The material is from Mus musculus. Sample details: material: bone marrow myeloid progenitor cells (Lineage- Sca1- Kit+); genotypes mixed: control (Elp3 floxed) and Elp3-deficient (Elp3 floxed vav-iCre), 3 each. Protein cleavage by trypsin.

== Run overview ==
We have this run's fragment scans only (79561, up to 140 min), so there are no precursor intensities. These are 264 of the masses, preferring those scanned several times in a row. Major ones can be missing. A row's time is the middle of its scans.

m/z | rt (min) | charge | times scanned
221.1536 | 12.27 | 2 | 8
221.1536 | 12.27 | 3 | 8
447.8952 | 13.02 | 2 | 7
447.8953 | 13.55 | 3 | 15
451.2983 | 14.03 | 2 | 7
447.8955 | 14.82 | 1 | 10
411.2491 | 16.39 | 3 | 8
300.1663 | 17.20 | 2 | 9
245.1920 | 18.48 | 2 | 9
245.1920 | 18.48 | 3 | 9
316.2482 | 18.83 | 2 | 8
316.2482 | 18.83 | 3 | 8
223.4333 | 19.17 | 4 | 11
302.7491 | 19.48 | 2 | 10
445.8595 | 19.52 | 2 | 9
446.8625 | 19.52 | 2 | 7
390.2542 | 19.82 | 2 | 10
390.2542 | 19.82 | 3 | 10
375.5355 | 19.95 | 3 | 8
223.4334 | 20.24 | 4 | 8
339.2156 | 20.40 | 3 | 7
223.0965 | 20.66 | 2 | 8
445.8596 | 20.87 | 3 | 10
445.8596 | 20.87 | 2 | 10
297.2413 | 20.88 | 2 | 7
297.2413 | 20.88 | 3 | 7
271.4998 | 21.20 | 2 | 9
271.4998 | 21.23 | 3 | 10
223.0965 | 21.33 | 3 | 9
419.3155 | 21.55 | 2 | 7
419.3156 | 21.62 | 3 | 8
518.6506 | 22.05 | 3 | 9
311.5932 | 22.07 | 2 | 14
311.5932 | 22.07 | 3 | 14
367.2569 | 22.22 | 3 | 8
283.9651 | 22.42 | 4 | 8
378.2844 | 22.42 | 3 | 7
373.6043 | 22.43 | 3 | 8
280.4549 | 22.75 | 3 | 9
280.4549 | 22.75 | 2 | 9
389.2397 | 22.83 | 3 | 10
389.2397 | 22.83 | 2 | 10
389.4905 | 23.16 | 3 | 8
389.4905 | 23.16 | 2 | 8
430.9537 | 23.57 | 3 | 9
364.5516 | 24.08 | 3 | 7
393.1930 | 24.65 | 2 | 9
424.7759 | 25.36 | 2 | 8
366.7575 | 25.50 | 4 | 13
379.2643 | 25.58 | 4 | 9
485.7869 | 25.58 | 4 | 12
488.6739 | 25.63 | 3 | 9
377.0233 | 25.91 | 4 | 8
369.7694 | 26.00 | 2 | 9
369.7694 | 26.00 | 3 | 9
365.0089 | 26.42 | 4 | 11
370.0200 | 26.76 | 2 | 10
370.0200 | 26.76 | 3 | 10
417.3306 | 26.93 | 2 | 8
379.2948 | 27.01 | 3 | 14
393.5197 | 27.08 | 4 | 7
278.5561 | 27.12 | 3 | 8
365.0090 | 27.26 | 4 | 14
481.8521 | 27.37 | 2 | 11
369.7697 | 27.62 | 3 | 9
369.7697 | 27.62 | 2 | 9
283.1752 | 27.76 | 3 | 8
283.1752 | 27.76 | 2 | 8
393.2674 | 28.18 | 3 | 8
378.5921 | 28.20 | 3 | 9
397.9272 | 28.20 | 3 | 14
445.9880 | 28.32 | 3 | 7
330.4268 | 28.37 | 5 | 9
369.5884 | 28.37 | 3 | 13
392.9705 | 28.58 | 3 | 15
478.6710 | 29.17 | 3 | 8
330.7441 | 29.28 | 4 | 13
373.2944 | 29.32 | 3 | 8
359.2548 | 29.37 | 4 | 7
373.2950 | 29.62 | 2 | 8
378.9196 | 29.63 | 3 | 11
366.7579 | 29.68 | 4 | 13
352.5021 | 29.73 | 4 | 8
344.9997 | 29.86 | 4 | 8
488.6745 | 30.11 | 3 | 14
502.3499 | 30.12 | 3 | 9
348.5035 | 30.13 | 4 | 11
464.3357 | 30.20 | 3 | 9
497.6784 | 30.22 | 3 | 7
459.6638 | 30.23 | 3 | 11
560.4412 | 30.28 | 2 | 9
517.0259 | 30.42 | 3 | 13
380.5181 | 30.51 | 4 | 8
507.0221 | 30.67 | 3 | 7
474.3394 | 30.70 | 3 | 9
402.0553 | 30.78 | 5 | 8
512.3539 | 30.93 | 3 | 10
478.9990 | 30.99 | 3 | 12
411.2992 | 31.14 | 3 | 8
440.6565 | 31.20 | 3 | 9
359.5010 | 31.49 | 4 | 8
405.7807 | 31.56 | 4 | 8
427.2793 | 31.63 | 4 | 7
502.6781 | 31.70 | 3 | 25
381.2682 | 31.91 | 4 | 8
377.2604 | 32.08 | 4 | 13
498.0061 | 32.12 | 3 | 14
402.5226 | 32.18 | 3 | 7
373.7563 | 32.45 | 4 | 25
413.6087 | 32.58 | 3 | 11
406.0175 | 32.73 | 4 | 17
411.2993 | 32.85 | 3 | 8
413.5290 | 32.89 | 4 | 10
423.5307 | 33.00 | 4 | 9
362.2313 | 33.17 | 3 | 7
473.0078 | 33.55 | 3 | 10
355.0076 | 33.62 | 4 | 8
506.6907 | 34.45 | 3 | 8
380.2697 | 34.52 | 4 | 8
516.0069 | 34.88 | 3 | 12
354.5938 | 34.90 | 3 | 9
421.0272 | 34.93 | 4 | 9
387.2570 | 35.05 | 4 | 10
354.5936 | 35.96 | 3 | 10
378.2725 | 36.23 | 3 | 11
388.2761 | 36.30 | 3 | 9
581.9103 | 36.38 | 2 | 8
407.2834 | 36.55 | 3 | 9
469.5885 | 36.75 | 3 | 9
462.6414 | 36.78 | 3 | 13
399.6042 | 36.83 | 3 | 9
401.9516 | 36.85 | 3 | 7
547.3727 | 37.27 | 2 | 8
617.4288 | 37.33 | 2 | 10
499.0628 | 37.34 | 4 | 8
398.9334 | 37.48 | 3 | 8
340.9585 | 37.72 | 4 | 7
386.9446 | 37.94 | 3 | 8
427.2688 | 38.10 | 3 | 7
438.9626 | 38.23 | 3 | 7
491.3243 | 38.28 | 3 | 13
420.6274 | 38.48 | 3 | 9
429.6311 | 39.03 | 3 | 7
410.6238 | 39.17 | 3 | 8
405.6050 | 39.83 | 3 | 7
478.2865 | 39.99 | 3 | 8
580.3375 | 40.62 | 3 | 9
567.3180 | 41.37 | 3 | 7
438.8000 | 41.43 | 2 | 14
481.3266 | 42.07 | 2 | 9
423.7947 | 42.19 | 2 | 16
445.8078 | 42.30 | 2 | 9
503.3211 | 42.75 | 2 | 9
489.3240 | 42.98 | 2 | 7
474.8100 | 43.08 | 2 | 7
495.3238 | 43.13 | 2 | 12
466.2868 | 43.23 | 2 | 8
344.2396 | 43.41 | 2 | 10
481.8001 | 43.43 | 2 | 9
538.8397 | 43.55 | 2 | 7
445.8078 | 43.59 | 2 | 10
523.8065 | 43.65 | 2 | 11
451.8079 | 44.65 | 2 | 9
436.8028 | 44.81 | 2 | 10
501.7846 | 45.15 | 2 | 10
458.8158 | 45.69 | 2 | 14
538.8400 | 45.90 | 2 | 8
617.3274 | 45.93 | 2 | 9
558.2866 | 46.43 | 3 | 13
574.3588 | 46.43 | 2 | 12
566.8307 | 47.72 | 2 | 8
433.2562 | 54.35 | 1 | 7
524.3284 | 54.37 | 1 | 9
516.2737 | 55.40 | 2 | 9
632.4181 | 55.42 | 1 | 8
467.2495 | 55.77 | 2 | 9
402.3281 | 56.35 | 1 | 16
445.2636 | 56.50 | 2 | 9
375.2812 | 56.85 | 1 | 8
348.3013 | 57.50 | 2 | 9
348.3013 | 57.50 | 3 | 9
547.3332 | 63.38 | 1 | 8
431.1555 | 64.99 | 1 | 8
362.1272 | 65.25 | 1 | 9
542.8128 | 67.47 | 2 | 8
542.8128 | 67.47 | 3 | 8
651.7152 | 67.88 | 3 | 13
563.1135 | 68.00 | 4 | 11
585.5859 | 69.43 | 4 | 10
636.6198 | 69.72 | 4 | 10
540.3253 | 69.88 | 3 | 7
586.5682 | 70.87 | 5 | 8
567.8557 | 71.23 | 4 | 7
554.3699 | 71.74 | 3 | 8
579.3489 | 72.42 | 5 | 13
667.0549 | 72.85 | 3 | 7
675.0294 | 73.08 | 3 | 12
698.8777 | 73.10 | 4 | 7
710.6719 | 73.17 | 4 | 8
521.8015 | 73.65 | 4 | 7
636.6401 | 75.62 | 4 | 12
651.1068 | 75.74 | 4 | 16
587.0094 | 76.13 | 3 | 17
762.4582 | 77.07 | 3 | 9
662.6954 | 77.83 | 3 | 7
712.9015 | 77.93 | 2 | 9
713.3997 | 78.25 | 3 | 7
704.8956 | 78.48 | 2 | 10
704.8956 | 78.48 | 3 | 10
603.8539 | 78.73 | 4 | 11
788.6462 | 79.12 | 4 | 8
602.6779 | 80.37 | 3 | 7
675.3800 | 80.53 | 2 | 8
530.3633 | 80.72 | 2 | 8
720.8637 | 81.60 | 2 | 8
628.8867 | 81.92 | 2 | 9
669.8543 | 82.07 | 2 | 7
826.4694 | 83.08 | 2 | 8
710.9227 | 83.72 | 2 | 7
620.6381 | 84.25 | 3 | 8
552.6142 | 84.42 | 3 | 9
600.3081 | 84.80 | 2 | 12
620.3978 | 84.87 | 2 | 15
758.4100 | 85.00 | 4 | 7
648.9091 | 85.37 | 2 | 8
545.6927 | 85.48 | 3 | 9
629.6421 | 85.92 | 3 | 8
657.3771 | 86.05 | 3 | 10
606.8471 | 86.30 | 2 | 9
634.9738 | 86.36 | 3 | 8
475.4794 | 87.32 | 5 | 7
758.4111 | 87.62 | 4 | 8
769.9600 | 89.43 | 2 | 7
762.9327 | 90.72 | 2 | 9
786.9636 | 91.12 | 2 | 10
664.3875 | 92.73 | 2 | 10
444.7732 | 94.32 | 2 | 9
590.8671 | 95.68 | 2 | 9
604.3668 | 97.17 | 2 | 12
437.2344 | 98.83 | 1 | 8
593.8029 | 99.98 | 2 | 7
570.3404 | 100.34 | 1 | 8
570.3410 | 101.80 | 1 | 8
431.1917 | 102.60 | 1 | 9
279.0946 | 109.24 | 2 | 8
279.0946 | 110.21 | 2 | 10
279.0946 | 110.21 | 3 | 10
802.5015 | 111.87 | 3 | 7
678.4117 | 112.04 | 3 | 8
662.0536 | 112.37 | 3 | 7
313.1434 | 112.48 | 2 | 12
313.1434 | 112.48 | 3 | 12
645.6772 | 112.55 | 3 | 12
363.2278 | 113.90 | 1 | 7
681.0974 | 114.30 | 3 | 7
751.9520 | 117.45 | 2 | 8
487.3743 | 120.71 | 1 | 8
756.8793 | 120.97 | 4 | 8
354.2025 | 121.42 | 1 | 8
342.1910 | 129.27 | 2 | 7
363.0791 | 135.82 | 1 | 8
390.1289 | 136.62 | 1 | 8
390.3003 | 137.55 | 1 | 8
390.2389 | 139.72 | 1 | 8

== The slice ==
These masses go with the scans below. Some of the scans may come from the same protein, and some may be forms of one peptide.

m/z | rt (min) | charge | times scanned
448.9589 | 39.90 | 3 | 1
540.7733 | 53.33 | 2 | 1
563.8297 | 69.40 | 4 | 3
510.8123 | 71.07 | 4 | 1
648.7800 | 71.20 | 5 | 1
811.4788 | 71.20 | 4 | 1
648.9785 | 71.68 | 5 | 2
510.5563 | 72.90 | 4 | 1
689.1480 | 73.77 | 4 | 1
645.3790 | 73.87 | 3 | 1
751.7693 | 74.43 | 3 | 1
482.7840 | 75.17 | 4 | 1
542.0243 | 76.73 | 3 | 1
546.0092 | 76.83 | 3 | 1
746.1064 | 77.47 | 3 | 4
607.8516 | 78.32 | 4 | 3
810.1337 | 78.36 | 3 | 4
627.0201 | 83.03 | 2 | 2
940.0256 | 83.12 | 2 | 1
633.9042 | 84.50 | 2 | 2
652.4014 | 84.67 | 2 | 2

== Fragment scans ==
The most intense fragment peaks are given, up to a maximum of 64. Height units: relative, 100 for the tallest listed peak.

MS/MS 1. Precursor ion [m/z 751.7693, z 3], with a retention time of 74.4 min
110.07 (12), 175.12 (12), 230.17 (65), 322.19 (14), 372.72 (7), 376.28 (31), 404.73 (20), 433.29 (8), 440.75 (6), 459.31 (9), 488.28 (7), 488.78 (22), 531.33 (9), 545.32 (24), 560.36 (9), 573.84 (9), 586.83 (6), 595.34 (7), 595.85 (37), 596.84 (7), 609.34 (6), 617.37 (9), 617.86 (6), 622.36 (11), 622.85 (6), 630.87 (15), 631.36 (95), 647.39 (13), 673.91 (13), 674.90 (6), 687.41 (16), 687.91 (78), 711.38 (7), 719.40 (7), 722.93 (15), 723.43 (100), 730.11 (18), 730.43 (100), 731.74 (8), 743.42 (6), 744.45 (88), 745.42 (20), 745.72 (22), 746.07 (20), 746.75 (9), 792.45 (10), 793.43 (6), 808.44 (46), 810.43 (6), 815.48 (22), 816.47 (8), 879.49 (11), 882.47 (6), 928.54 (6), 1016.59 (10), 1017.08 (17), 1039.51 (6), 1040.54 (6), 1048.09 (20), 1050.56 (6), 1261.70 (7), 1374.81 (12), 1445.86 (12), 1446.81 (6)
Peak annotations: 230.17 intact tag, 376.28 y1, 404.73 y5++, 488.28 y7-NH3++, 488.78 b4++, 545.32 b5++, 560.36 y3-CH4SO, 586.83 b6-H2O++, 595.85 b6++, 622.36 b7-H2O++, 622.85 b7-NH3++, 631.36 b7++, 647.39 y4-CH4SO, 687.91 b8++, 723.43 b9++, 730.43 precursor-CH4SO+++, 744.45 y5-CH4SO, 808.44 y5, 815.48 y6-CH4SO, 879.49 y6, 1374.81 b8, 1445.86 b9
Best match: (+229.16)-MQ(+0.98)K(+229.16)EITALAPSTM(+15.99)K(+229.16)
Certainty: good
Protein: Actin, cytoplasmic 2 (Actg1, P63260) (or a close relative)

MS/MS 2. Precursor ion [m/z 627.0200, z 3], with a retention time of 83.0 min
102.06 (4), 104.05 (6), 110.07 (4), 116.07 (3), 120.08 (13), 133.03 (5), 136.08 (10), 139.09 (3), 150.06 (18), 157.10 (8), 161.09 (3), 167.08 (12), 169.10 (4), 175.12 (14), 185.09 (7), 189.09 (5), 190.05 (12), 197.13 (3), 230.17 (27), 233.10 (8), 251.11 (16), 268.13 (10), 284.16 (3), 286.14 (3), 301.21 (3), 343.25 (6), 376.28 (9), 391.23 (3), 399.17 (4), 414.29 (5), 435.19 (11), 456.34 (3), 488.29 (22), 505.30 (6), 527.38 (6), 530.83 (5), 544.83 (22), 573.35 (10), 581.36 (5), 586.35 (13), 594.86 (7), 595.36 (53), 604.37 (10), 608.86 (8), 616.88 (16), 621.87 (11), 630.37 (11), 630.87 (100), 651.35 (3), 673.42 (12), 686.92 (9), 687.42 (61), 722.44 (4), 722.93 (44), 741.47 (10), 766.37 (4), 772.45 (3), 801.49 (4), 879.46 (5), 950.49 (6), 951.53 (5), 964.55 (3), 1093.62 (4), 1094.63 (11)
Peak annotations: 102.06 E immonium, 104.05 M immonium, 150.06 y1, 157.10 int(PS-CO), 161.09 int(ST-CO), 167.08 int(PS-H2O), 169.10 int(AP), 185.09 int(PS), 189.09 int(ST), 230.17 intact tag, 233.10 y2-H2O, 251.11 y2, 268.13 int(PST-H2O), 286.14 int(PST), 435.19 y4, 488.29 b4++, 544.83 b5++, 586.35 b6-H2O++, 595.36 b6++, 621.87 b7-H2O++, 630.87 b7++, 687.42 b8++, 722.93 b9++
Best match: (+229.16)-MQK(+229.16)EITALAPSTM
Certainty: firm
Protein: Actin, cytoplasmic 2 (Actg1, P63260) (or a close relative)

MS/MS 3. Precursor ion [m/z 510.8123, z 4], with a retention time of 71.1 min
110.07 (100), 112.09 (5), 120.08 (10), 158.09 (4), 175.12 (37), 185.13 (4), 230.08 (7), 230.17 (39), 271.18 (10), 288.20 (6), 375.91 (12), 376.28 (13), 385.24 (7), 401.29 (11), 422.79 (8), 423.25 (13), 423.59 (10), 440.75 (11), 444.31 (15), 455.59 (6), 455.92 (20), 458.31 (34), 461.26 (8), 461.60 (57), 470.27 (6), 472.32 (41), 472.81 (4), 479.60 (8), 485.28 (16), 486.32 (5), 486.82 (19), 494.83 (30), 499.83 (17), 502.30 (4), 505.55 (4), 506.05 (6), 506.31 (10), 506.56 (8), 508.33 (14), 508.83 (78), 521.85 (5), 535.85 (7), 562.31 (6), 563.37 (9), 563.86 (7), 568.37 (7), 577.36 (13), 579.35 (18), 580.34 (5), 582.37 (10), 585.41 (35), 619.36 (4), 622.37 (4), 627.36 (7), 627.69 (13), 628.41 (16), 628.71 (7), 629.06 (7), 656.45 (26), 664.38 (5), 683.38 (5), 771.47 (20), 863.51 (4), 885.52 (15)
Peak annotations: 110.07 H immonium, 112.09 R-NH3 immonium, 158.09 y1-NH3, 175.12 y1, 185.13 int(AL), 230.08 int(ND), 230.17 intact tag, 271.18 y2-NH3, 288.20 y2, 385.24 b7+++, 401.29 y3, 422.79 b4++, 458.31 b5++, 461.60 b9+++, 472.32 y4, 485.28 b10+++, 499.83 b6-H2O++, 506.05 precursor-NH3++++, 506.31 precursor-NH3++++ M+1, 506.56 precursor-NH3++++ M+2, 508.83 b6++, 562.31 y10++, 577.36 b7++, 585.41 y5, 656.45 y6, 683.38 b9-NH3++, 771.47 y7, 885.52 y8
Best match: (+229.16)-SLK(+229.16)GATHNDALAILR picked at isotope +2
Certainty: firm
Protein: Pro-interleukin-16 (Il16, O54824)

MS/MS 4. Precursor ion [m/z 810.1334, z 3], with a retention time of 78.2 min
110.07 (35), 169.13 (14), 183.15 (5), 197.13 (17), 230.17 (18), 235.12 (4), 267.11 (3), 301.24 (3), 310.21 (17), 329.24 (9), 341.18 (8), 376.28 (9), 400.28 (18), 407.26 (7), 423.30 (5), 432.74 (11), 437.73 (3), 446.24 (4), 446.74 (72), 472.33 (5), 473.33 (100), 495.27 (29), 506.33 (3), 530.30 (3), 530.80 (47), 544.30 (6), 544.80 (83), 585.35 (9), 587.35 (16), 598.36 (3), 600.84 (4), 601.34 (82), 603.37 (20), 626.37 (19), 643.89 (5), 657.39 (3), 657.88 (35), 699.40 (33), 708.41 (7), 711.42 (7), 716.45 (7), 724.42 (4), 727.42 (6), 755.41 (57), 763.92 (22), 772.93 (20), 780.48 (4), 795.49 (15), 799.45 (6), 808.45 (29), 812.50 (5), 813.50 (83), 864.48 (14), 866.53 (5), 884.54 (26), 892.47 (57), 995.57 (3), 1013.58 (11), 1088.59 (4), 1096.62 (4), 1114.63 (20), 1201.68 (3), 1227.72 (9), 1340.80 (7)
Peak annotations: no ion series assigned
Best match: unassigned

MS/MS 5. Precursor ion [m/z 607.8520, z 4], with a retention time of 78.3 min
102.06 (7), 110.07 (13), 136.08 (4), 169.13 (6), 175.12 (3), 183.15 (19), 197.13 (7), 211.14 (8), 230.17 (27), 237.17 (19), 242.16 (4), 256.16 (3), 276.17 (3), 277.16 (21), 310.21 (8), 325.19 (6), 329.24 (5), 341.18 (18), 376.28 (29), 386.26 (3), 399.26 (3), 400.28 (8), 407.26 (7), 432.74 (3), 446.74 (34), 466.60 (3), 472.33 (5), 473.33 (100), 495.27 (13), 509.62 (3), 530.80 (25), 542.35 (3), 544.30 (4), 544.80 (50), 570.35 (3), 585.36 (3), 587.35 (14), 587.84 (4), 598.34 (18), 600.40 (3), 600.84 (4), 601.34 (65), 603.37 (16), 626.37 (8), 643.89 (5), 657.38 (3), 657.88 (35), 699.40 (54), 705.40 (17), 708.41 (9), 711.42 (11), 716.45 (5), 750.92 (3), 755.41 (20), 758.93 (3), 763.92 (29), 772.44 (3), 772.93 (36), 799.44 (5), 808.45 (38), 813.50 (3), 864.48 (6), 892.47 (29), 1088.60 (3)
Peak annotations: no ion series assigned
Best match: no peptide assigned

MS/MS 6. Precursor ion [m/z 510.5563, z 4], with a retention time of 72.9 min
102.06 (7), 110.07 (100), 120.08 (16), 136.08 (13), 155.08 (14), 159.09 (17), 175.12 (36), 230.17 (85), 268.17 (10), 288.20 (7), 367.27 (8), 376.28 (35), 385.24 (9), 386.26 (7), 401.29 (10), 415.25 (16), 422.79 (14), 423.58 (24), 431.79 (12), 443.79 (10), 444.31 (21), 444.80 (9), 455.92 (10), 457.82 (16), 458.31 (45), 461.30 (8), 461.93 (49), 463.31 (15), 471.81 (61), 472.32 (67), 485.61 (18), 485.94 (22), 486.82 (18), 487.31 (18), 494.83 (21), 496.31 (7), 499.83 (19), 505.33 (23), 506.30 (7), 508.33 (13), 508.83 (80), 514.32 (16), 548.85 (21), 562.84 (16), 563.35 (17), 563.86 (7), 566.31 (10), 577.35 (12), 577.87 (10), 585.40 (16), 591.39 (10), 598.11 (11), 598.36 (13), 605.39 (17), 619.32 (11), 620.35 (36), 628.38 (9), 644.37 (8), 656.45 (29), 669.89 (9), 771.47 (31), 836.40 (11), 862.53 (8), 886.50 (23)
Peak annotations: 110.07 H immonium, 175.12 y1, 230.17 intact tag, 288.20 y2, 385.24 b7+++, 401.29 y3, 422.79 b4++, 423.58 b8+++, 458.31 b5++, 461.93 b9+++, 472.32 y4, 485.61 b10+++, 485.94 b10+++ M+1, 499.83 b6-H2O++, 506.30 precursor-NH3++++, 508.83 b6++, 577.35 b7++, 585.40 y5, 656.45 y6, 771.47 y7, 886.50 y8
Best match: (+229.16)-SLK(+229.16)GATHN(+0.98)DALAILR
Certainty: firm
Protein: Pro-interleukin-16 (Il16, O54824)

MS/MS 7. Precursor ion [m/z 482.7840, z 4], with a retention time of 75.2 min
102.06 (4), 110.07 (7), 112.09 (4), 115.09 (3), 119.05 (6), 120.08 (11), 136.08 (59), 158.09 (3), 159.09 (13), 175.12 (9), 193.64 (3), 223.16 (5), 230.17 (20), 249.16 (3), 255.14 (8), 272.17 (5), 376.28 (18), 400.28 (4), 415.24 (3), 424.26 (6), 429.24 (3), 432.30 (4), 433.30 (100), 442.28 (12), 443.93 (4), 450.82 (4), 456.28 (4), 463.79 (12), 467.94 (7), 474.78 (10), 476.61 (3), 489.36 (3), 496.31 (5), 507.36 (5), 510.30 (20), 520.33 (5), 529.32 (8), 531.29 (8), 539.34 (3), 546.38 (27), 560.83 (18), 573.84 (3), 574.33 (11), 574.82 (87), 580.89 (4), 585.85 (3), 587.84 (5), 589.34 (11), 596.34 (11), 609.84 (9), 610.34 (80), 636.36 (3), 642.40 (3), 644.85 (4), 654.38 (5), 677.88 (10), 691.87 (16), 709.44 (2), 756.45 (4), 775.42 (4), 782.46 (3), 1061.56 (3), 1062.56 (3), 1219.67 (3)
Peak annotations: 102.06 E immonium, 136.08 Y immonium, 230.17 intact tag, 376.28 y1, 424.26 b3++, 433.30 y2, 474.78 b4++, 510.30 b5++, 546.38 y3, 574.82 b6++, 610.34 b7++, 691.87 b8++, 709.44 y4, 1219.67 b7
Best match: (+229.16)-MK(+229.16)ETAEAYLGK(+229.16)
Certainty: firm
Protein: Endoplasmic reticulum chaperone BiP (Hspa5, P20029)

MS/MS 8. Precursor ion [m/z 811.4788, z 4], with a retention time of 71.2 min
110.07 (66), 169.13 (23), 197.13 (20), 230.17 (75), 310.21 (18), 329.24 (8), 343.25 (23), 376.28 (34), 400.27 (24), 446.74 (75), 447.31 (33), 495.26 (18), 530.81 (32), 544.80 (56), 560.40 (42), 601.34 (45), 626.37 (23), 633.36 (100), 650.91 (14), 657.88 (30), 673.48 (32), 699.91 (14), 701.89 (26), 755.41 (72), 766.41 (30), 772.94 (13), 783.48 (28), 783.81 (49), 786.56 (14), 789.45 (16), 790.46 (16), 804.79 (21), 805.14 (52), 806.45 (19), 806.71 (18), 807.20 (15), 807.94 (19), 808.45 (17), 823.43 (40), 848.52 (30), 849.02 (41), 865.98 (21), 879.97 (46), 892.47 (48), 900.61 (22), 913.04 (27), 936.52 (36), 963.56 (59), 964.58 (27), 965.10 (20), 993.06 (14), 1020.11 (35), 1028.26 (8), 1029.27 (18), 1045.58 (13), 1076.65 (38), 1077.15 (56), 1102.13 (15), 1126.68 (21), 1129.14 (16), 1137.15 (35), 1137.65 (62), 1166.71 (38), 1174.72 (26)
Peak annotations: 110.07 H immonium, 230.17 intact tag, 310.21 int(PVL), 329.24 b1, 376.28 y1, 400.27 b2, 446.74 b6++, 495.26 b7++, 544.80 b8++, 601.34 b9++, 626.37 b4, 650.91 y7++, 657.88 b10++, 755.41 b5, 772.94 b12++, 783.48 y17+++, 783.81 y17+++ M+1, 808.45 b13++, 848.52 y11++, 849.02 y11++ M+1, 892.47 b6, 913.04 y12++, 963.56 y13++, 1020.11 y14++, 1076.65 y15++, 1077.15 y15++ M+1, 1174.72 y17++
Best match: (+229.16)-VAPEEHPVLLTEAPLNPK(+229.16)ANREK(+229.16) picked at isotope +3
Certainty: firm
Protein: Actin, cytoplasmic 2 (Actg1, P63260) (or a close relative)

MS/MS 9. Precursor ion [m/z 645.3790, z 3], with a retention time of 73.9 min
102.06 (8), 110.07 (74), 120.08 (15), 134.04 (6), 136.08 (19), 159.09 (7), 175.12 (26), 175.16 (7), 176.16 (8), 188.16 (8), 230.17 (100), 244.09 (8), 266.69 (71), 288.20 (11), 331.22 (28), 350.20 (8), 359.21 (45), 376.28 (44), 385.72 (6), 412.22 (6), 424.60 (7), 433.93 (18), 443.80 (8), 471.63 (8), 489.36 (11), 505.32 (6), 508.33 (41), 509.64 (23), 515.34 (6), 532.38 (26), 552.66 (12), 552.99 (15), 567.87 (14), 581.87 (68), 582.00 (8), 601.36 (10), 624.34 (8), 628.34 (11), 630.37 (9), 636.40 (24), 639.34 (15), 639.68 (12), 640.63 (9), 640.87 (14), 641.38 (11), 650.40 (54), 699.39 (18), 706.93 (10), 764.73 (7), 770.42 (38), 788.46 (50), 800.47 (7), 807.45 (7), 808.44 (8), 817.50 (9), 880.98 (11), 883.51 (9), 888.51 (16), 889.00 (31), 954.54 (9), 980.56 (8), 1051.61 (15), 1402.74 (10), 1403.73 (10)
Peak annotations: 102.06 E immonium, 136.08 Y immonium, 175.12 y1, 230.17 intact tag, 266.69 y2++, 331.22 a1, 359.21 b1, 412.22 int(PTAAA), 532.38 y2, 628.34 b4, 699.39 b5, 770.42 b6, 788.46 y13++, 883.51 b7, 954.54 b8, 1051.61 y7, 1402.74 b12, 1403.73 b12 M+1
Best match: (+229.16)-EPTAAAIAYGLDK(+229.16)R
Certainty: good
Protein: Endoplasmic reticulum chaperone BiP (Hspa5, P20029)

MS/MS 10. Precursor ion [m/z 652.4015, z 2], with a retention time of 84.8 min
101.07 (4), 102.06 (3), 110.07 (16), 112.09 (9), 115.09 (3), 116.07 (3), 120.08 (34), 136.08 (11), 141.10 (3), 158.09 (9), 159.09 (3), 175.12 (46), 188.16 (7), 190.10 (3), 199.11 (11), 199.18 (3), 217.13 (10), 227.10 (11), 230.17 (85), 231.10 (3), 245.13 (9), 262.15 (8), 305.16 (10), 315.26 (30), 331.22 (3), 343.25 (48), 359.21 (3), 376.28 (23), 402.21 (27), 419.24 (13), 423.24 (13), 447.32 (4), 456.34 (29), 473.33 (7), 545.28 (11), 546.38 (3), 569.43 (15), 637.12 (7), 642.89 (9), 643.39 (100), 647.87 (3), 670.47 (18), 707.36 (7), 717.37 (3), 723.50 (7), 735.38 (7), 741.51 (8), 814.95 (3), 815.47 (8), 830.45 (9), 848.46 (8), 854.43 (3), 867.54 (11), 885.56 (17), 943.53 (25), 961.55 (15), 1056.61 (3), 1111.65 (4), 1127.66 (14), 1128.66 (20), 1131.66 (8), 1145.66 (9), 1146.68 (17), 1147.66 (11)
Peak annotations: no ion series assigned
Best match: not identified

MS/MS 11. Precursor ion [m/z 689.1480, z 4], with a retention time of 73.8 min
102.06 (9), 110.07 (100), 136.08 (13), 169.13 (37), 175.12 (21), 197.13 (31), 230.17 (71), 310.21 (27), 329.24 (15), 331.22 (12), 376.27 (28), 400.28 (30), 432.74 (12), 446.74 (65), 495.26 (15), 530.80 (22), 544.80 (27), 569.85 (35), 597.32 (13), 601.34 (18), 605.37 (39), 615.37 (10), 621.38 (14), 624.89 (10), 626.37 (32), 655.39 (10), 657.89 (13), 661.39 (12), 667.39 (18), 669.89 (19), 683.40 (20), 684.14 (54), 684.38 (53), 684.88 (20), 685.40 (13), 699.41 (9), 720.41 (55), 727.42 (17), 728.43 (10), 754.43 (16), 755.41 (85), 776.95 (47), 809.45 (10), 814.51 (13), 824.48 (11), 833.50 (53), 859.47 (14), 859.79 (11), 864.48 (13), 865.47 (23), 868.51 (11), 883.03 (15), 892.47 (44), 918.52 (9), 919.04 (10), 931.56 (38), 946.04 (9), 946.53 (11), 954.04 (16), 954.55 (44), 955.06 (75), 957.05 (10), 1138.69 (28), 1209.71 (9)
Peak annotations: 102.06 E immonium, 110.07 H immonium, 169.13 int(PV-CO), 175.12 y1, 197.13 int(PV), 230.17 intact tag, 310.21 int(PVL), 329.24 b1, 400.28 b2, 446.74 b6++, 495.26 b7++, 544.80 b8++, 569.85 y8++, 601.34 b9++, 605.37 y9++, 621.38 y15+++, 626.37 b4, 657.89 b10++, 669.89 y10++, 699.41 b11-H2O++, 720.41 y11++, 727.42 a5, 755.41 b5, 776.95 y12++, 814.51 y5, 833.50 y13++, 864.48 a6, 883.03 y14++, 892.47 b6, 931.56 y15++, 1138.69 y8
Best match: (+229.16)-VAPEEHPVLLTEAPLNPK(+229.16)ANR
Certainty: firm
Protein: Actin, cytoplasmic 2 (Actg1, P63260) (or a close relative)

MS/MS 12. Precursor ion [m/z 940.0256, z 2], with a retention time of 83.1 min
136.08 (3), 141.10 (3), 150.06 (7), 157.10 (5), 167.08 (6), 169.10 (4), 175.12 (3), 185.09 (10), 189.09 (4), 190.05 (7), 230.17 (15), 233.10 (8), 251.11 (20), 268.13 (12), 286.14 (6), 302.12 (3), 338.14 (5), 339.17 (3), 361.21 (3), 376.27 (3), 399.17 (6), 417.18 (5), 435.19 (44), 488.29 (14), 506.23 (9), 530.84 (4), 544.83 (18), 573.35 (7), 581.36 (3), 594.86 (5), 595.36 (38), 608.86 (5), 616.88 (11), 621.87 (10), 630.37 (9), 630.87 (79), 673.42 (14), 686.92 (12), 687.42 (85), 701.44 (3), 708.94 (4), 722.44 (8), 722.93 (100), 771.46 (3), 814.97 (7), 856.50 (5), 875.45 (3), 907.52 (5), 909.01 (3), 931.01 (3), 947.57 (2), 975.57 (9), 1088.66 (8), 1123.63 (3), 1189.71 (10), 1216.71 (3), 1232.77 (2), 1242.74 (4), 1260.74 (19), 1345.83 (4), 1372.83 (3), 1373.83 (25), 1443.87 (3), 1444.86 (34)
Same neutral mass as scan 2, at another charge and at about the same time. Shared peaks include that scan's b6++, b7++, b8++, b9++, y1, y2 and y4.
Peak annotations: 141.10 int(AP-CO), 150.06 y1, 157.10 int(PS-CO), 167.08 int(PS-H2O), 169.10 int(AP), 185.09 int(PS), 189.09 int(ST), 230.17 intact tag, 233.10 y2-H2O, 251.11 y2, 268.13 int(PST-H2O), 286.14 int(PST), 338.14 y3, 361.21 b1, 417.18 y4-H2O, 435.19 y4, 506.23 y5, 595.36 b6++, 621.87 b7-H2O++, 630.87 b7++, 687.42 b8++, 701.44 int(K(+229.16)EIT), 722.93 b9++, 771.46 b10++, 814.97 b11++, 856.50 b12-H2O++, 931.01 precursor-H2O++, 947.57 a4, 975.57 b4, 1088.66 b5, 1189.71 b6, 1242.74 b7-H2O, 1260.74 b7, 1345.83 a8, 1373.83 b8, 1444.86 b9
Best match: (+229.16)-MQK(+229.16)EITALAPSTM
Certainty: firm
Protein: Actin, cytoplasmic 2 (Actg1, P63260) (or a close relative)

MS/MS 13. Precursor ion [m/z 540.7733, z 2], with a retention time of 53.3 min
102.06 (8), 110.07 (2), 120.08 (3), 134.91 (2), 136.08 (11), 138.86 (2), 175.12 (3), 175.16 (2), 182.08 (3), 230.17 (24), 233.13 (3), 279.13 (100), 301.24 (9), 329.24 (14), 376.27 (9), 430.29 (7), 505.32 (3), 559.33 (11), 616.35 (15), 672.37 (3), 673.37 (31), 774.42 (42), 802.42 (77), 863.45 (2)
Peak annotations: 102.06 E immonium, 136.08 Y immonium, 182.08 y1, 230.17 intact tag, 279.13 y2, 301.24 a1, 329.24 b1, 430.29 b2, 559.33 b3, 616.35 b4, 673.37 b5, 774.42 a6, 802.42 b6
Best match: (+229.16)-VTEGGEPY
Certainty: firm
Protein: Neutral alpha-glucosidase AB (Ganab, Q8BHN3)

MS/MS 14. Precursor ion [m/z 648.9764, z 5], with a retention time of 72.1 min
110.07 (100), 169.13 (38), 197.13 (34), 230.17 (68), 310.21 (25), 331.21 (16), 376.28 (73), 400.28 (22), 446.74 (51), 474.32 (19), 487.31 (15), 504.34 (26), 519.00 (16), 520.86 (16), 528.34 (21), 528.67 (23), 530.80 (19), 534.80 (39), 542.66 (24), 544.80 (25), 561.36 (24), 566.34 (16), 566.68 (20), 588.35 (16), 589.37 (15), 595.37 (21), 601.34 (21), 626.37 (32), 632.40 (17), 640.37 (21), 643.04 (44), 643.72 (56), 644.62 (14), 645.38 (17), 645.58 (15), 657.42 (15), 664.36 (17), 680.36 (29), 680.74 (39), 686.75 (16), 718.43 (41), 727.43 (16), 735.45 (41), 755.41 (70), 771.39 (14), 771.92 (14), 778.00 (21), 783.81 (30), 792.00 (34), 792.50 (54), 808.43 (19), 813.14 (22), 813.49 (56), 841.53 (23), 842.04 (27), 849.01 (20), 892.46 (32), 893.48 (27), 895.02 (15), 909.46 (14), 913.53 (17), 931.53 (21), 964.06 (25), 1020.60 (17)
Compared with scan 11, this peptide measures about 487.28 Da heavier. Recurring here: scan 11's b2, b4, b5, b6, b6++, b8++ and b9++. Moved by the same mass, divided by the ion's charge: scan 11's y8++ to 813.49 (y10++ here), y9++ to 849.01 (y11++ here), y11++ to 964.06 (y13++ here), y12++ to 1020.60 (y14++ here), y15+++ to 783.81 (y17+++ here).
Peak annotations: 110.07 H immonium, 169.13 int(PV-CO), 197.13 int(PV), 230.17 intact tag, 310.21 int(PVL), 331.21 y3++, 376.28 y1, 400.28 b2, 446.74 b6++, 487.31 y2-H2O, 542.66 y10+++, 544.80 b8++, 566.34 y11+++, 566.68 y11+++ M+1, 601.34 b9++, 626.37 b4, 643.04 y13+++, 645.38 precursor-H2O^5, 645.58 precursor-NH3^5, 680.74 y14+++, 718.43 y15+++, 727.43 a5, 755.41 b5, 783.81 y17+++, 813.49 y10++, 849.01 y11++, 892.46 b6, 913.53 b15++, 964.06 y13++, 1020.60 y14++
Best match: (+229.16)-VAPEEHPVLLTEAPLNPK(+229.16)AN(+0.98)REK(+229.16)
Certainty: fair
Lower-ranked matches: (+229.16)-VAPEEHPVLLTEAPLN(+0.98)PK(+229.16)ANREK(+229.16) (speculative)
Localization is not certain.
Protein: Actin, cytoplasmic 2 (Actg1, P63260) (or a close relative)

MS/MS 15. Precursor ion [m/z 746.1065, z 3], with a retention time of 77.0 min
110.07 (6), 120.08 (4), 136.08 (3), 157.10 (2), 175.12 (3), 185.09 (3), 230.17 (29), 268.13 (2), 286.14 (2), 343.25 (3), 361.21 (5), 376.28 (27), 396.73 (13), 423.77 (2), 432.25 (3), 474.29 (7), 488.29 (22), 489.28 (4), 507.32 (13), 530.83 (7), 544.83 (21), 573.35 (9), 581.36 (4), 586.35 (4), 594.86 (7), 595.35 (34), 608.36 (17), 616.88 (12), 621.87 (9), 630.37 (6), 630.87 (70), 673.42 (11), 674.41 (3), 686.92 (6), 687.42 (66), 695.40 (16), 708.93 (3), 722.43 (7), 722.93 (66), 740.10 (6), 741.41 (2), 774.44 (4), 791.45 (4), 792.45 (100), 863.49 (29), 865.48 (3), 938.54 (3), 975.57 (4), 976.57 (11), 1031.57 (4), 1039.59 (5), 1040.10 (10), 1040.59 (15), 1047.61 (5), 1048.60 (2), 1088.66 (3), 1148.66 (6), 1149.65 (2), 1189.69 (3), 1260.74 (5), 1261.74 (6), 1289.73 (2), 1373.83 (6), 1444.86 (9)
Relative to scan 2, this peptide measures about 357.26 Da heavier. Recurring here: scan 2's b4++, b5++, b6++, b7++, b8++ and b9++. Moved by the same mass: that scan's y1 to 507.32 (y2 here), y2 to 608.36 (y3 here), y4 to 792.45 (y5 here).
Peak annotations: 157.10 int(PS-CO), 185.09 int(PS), 230.17 intact tag, 268.13 int(PST-H2O), 286.14 int(PST), 361.21 b1, 376.28 y1, 396.73 y5++, 423.77 b3++, 432.25 y6++, 488.29 b4++, 507.32 y2, 544.83 b5++, 586.35 b6-H2O++, 595.35 b6++, 608.36 y3, 621.87 b7-H2O++, 630.87 b7++, 687.42 b8++, 695.40 y4, 722.93 b9++, 740.10 precursor-H2O+++, 774.44 y5-H2O, 792.45 y5, 863.49 y6, 938.54 y13++, 975.57 b4, 976.57 y7, 1047.61 y8, 1088.66 b5, 1148.66 y9, 1189.69 b6, 1260.74 b7, 1261.74 y10, 1373.83 b8, 1444.86 b9
Best match: (+229.16)-MQK(+229.16)EITALAPSTMK(+229.16)
Certainty: firm
Protein: Actin, cytoplasmic 2 (Actg1, P63260) (or a close relative)

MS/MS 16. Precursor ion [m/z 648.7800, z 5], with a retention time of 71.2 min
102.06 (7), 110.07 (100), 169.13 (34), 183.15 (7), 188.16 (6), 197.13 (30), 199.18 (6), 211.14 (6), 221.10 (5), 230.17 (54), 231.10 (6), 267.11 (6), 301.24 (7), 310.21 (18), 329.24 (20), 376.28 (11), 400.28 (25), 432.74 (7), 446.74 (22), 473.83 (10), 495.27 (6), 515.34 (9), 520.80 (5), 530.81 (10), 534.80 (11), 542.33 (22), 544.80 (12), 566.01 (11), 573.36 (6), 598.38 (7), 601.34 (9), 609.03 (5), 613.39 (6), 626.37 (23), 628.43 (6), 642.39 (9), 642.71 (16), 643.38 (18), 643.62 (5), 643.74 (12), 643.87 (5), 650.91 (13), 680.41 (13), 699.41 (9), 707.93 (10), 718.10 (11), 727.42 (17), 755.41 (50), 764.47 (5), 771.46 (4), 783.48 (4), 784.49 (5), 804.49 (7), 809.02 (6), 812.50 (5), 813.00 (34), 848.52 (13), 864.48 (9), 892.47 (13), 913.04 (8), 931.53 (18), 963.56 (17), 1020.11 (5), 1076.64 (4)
Against scan 11, this peptide measures about 486.30 Da heavier. Shared peaks include that scan's b2, b4, b5, b6, b6++, b7++, b8++ and b9++. Shifted by that mass, divided by the ion's charge: that scan's y8++ to 813.00 (y10++ here), y9++ to 848.52 (y11++ here), y10++ to 913.04 (y12++ here), y11++ to 963.56 (y13++ here), y12++ to 1020.11 (y14++ here).
Peak annotations: 102.06 E immonium, 110.07 H immonium, 169.13 int(PV-CO), 183.15 int(PL-CO), 197.13 int(PV), 211.14 int(PL), 230.17 intact tag, 231.10 int(TE), 267.11 int(EH), 301.24 a1, 310.21 int(PVL), 329.24 b1, 376.28 y1, 400.28 b2, 446.74 b6++, 495.27 b7++, 542.33 y10+++, 544.80 b8++, 566.01 y11+++, 598.38 a4, 601.34 b9++, 609.03 y12+++, 626.37 b4, 642.39 y7-NH3++, 642.71 y13+++, 650.91 y7++, 680.41 y14+++, 707.93 y8++, 718.10 y15+++, 727.42 a5, 755.41 b5, 764.47 y9++, 783.48 y17+++, 804.49 y10-NH3++, 813.00 y10++, 848.52 y11++, 864.48 a6, 892.47 b6, 913.04 y12++, 963.56 y13++, 1020.11 y14++
Best match: (+229.16)-VAPEEHPVLLTEAPLNPK(+229.16)ANREK(+229.16)
Certainty: firm
Protein: Actin, cytoplasmic 2 (Actg1, P63260) (or a close relative)

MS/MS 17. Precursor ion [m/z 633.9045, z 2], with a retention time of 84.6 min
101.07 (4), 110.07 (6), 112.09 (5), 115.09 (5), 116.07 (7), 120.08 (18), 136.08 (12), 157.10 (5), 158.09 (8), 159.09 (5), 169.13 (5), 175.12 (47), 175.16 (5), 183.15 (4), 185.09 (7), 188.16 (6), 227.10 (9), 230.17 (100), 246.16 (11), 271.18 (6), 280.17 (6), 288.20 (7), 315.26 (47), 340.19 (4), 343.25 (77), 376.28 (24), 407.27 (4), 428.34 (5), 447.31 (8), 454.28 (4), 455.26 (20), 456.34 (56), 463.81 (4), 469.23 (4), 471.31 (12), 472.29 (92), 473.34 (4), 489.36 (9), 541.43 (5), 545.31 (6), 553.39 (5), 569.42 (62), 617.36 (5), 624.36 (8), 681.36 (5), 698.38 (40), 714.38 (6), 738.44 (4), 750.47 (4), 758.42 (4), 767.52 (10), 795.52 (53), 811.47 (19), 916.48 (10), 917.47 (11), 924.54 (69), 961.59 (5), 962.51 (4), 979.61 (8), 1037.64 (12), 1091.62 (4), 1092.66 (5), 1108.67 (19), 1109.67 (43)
Peak annotations: 112.09 R-NH3 immonium, 157.10 int(PS-CO), 158.09 y1-NH3, 175.12 y1, 185.09 int(PS), 227.10 int(PE), 230.17 intact tag, 271.18 y2-NH3, 288.20 y2, 315.26 a1, 340.19 int(LPE), 343.25 b1, 428.34 a2, 454.28 y4-H2O, 455.26 y4-NH3, 456.34 b2, 472.29 y4, 541.43 a3, 569.42 b3, 681.36 y6-NH3, 698.38 y6, 767.52 a5, 795.52 b5, 811.47 y7, 961.59 b7-H2O, 979.61 b7
Best match: (+229.16)-ILLPEPSIR
Certainty: firm
Protein: Beta-adrenergic receptor kinase 1 (Grk2, Q99MK8)

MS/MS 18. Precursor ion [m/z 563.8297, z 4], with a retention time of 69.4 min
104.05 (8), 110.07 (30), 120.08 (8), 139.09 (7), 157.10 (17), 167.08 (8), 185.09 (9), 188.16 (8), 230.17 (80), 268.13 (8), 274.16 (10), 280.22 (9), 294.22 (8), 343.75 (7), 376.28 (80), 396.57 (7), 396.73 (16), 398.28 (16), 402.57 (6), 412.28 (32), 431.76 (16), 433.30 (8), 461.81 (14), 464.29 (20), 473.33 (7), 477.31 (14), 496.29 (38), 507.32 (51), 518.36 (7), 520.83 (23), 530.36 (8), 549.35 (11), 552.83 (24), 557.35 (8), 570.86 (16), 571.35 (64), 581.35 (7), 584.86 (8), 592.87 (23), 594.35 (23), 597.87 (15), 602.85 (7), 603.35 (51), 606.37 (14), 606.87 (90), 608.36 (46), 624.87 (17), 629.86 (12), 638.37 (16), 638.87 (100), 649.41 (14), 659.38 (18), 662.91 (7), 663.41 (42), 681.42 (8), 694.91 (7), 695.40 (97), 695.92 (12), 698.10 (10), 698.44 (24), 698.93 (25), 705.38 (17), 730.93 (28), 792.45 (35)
Relative to scan 15, this peptide measures about 15.99 Da heavier. Recurring here: scan 15's y1, y2, y3, y5 and y5++. Shifted by that mass, divided by the ion's charge: that scan's b3++ to 431.76, b4++ to 496.29, b5++ to 552.83, b6++ to 603.35, b7++ to 638.87.
Peak annotations: 104.05 M immonium, 157.10 int(PS-CO), 167.08 int(PS-H2O), 185.09 int(PS), 230.17 intact tag, 376.28 y1, 396.73 y5++, 431.76 b3++, 496.29 b4++, 507.32 y2, 552.83 b5++, 594.35 b6-H2O++, 603.35 b6++, 608.36 y3, 629.86 b7-H2O++, 638.87 b7++, 730.93 b9++, 792.45 y5
Best match: (+229.16)-M(+15.99)QK(+229.16)EITALAPSTMK(+229.16)
Certainty: firm
Protein: Actin, cytoplasmic 2 (Actg1, P63260) (or a close relative)

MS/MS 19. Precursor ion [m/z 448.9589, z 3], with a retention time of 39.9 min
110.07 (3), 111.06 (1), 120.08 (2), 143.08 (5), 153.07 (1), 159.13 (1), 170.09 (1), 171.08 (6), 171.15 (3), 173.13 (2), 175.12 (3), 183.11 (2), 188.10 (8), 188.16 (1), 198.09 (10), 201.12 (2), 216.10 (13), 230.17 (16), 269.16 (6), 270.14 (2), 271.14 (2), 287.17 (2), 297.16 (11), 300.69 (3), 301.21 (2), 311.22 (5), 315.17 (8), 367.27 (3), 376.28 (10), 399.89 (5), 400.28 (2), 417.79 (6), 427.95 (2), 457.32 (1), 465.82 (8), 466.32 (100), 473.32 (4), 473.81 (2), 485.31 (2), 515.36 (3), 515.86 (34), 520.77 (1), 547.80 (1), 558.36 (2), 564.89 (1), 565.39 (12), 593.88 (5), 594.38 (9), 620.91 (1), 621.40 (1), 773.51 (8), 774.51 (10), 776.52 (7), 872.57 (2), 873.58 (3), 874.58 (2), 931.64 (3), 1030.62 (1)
Peak annotations: 173.13 int(TV-CO), 183.11 int(TV-H2O), 188.10 a2, 198.09 b2-H2O, 201.12 int(TV), 216.10 b2, 230.17 intact tag, 287.17 a3, 297.16 b3-H2O, 315.17 b3, 367.27 y2++, 376.28 y1, 417.79 y3++, 457.32 y4-H2O++, 466.32 y4++, 515.86 y5++, 565.39 y6++, 931.64 y4
Best match: NTVVPTK(+229.16)K(+229.16)
Certainty: firm
Protein: Endoplasmic reticulum chaperone BiP (Hspa5, P20029)

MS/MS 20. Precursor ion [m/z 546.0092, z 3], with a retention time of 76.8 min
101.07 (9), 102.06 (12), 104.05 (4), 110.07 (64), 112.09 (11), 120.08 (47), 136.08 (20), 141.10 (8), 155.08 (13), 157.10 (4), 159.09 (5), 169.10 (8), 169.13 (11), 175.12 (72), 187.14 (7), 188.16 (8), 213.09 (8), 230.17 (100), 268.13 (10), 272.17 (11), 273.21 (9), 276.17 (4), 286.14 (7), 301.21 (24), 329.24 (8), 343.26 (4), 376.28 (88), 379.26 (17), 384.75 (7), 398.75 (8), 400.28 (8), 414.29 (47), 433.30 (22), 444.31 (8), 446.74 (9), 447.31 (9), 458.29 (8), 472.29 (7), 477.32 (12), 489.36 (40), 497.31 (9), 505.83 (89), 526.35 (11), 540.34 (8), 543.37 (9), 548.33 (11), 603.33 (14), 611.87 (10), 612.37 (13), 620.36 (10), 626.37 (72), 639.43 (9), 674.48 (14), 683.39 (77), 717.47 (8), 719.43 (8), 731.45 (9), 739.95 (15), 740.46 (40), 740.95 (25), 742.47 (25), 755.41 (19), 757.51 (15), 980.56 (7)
Peak annotations: 112.09 R-NH3 immonium, 155.08 int(GP), 175.12 y1, 213.09 int(PD), 230.17 intact tag, 273.21 a1, 301.21 b1, 379.26 y6++, 414.29 b2, 444.31 y3, 477.32 y8++, 497.31 y9-NH3++, 505.83 y9++, 526.35 y4-NH3, 543.37 y4, 611.87 y11++, 612.37 y11++ M+1, 626.37 b4, 639.43 y5-NH3, 683.39 b5, 731.45 b12++, 757.51 y6, 980.56 b8
Best match: (+229.16)-ALPDGPVTIVIRR
Certainty: firm
Protein: Pro-interleukin-16 (Il16, O54824)

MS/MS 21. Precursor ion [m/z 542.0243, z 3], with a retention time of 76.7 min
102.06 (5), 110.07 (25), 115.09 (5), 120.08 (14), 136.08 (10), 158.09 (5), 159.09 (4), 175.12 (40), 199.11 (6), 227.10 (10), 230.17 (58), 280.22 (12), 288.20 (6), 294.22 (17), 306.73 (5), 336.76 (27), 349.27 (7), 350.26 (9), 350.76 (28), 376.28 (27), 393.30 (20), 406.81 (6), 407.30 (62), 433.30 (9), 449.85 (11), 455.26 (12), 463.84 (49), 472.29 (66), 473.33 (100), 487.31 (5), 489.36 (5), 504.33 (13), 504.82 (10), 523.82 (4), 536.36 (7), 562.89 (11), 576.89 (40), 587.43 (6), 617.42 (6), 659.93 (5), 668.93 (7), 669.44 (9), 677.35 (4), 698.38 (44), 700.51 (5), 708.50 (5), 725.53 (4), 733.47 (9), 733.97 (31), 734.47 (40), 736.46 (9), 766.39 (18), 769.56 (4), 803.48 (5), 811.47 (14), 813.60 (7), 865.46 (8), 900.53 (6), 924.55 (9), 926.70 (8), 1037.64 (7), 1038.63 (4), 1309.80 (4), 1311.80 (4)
Relative to scan 17, the neutral mass is about 357.26 Da heavier. Recurring here: that scan's y1, y2, y4 and y7. Moved by the same mass: scan 17's b1 to 700.51 (b2 here), b2 to 813.60 (b3 here).
Peak annotations: 102.06 E immonium, 158.09 y1-NH3, 175.12 y1, 199.11 int(PE-CO), 227.10 int(PE), 230.17 intact tag, 288.20 y2, 294.22 b1++, 350.76 b2++, 407.30 b3++, 455.26 y4-NH3, 463.84 b4++, 472.29 y4, 576.89 b6++, 587.43 b1, 659.93 b8-H2O++, 668.93 b8++, 700.51 b2, 811.47 y7, 813.60 b3, 924.55 y8, 1037.64 y9
Best match: (+229.16)-K(+229.16)ILLPEPSIR
Certainty: firm
Protein: Beta-adrenergic receptor kinase 1 (Grk2, Q99MK8)

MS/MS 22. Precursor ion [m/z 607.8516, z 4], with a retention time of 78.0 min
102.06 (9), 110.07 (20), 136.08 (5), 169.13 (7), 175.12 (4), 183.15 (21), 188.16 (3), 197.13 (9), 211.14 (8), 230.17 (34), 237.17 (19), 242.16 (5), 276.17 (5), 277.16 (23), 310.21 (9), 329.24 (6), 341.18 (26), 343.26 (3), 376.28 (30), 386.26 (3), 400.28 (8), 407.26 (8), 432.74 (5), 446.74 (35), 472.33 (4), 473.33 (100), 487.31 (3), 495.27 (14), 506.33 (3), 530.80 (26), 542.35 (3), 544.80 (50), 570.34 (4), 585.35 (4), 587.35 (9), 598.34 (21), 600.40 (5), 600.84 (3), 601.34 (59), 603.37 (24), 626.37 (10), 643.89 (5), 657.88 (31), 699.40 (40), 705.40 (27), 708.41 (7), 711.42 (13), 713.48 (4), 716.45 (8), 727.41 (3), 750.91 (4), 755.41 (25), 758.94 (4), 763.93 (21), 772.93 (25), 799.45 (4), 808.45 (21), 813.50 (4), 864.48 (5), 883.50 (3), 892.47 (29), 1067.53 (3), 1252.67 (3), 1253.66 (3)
Peak annotations: no ion series assigned
Best match: unknown

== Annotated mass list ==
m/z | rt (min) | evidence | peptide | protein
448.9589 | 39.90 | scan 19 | NTVVPTK(+229.16)K(+229.16) | Hspa5
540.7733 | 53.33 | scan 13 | (+229.16)-VTEGGEPY | Ganab
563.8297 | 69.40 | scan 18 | (+229.16)-M(+15.99)QK(+229.16)EITALAPSTMK(+229.16) | Actg1 (or a close relative)
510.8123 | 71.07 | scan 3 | (+229.16)-SLK(+229.16)GATHNDALAILR picked at isotope +2 | Il16
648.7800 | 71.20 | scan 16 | (+229.16)-VAPEEHPVLLTEAPLNPK(+229.16)ANREK(+229.16) | Actg1 (or a close relative)
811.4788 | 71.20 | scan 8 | (+229.16)-VAPEEHPVLLTEAPLNPK(+229.16)ANREK(+229.16) picked at isotope +3 | Actg1 (or a close relative)
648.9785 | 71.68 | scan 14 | (+229.16)-VAPEEHPVLLTEAPLNPK(+229.16)AN(+0.98)REK(+229.16) (site uncertain) | Actg1 (or a close relative)
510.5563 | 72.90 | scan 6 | (+229.16)-SLK(+229.16)GATHN(+0.98)DALAILR | Il16
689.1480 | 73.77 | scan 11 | (+229.16)-VAPEEHPVLLTEAPLNPK(+229.16)ANR | Actg1 (or a close relative)
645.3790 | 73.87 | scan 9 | (+229.16)-EPTAAAIAYGLDK(+229.16)R | Hspa5
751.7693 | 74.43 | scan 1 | (+229.16)-MQ(+0.98)K(+229.16)EITALAPSTM(+15.99)K(+229.16) | Actg1 (or a close relative)
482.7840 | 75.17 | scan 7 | (+229.16)-MK(+229.16)ETAEAYLGK(+229.16) | Hspa5
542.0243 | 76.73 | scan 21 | (+229.16)-K(+229.16)ILLPEPSIR | Grk2
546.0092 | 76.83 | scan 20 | (+229.16)-ALPDGPVTIVIRR | Il16
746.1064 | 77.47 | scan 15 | (+229.16)-MQK(+229.16)EITALAPSTMK(+229.16) | Actg1 (or a close relative)
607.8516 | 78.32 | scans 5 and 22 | unassigned | -
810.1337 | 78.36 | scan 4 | unassigned | -
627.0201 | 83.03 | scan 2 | (+229.16)-MQK(+229.16)EITALAPSTM | Actg1 (or a close relative)
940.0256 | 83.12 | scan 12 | (+229.16)-MQK(+229.16)EITALAPSTM | Actg1 (or a close relative)
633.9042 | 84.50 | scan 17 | (+229.16)-ILLPEPSIR | Grk2
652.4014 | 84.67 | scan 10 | unassigned | -

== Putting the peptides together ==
- Scans 1, 2, 8, 11, 12, 14, 15, 16 and 18: 4 peptides of Actin, cytoplasmic 2 (Actg1, P63260). These scans cover residues 96-118 and 313-326 of its 375 residues. Each could also come from a close relative.
- Scans 3, 6 and 20: 2 peptides of Pro-interleukin-16 (Il16, O54824). These scans cover residues 1162-1176 and 1296-1308 of its 1322 residues.
- Scans 7, 9 and 19: 3 peptides of Endoplasmic reticulum chaperone BiP (Hspa5, P20029). These scans cover residues 154-164, 202-215 and 441-448 of its 655 residues.
- Scans 17 and 21: 2 peptides of Beta-adrenergic receptor kinase 1 (Grk2, Q99MK8). These scans cover residues 31-40 of its 689 residues.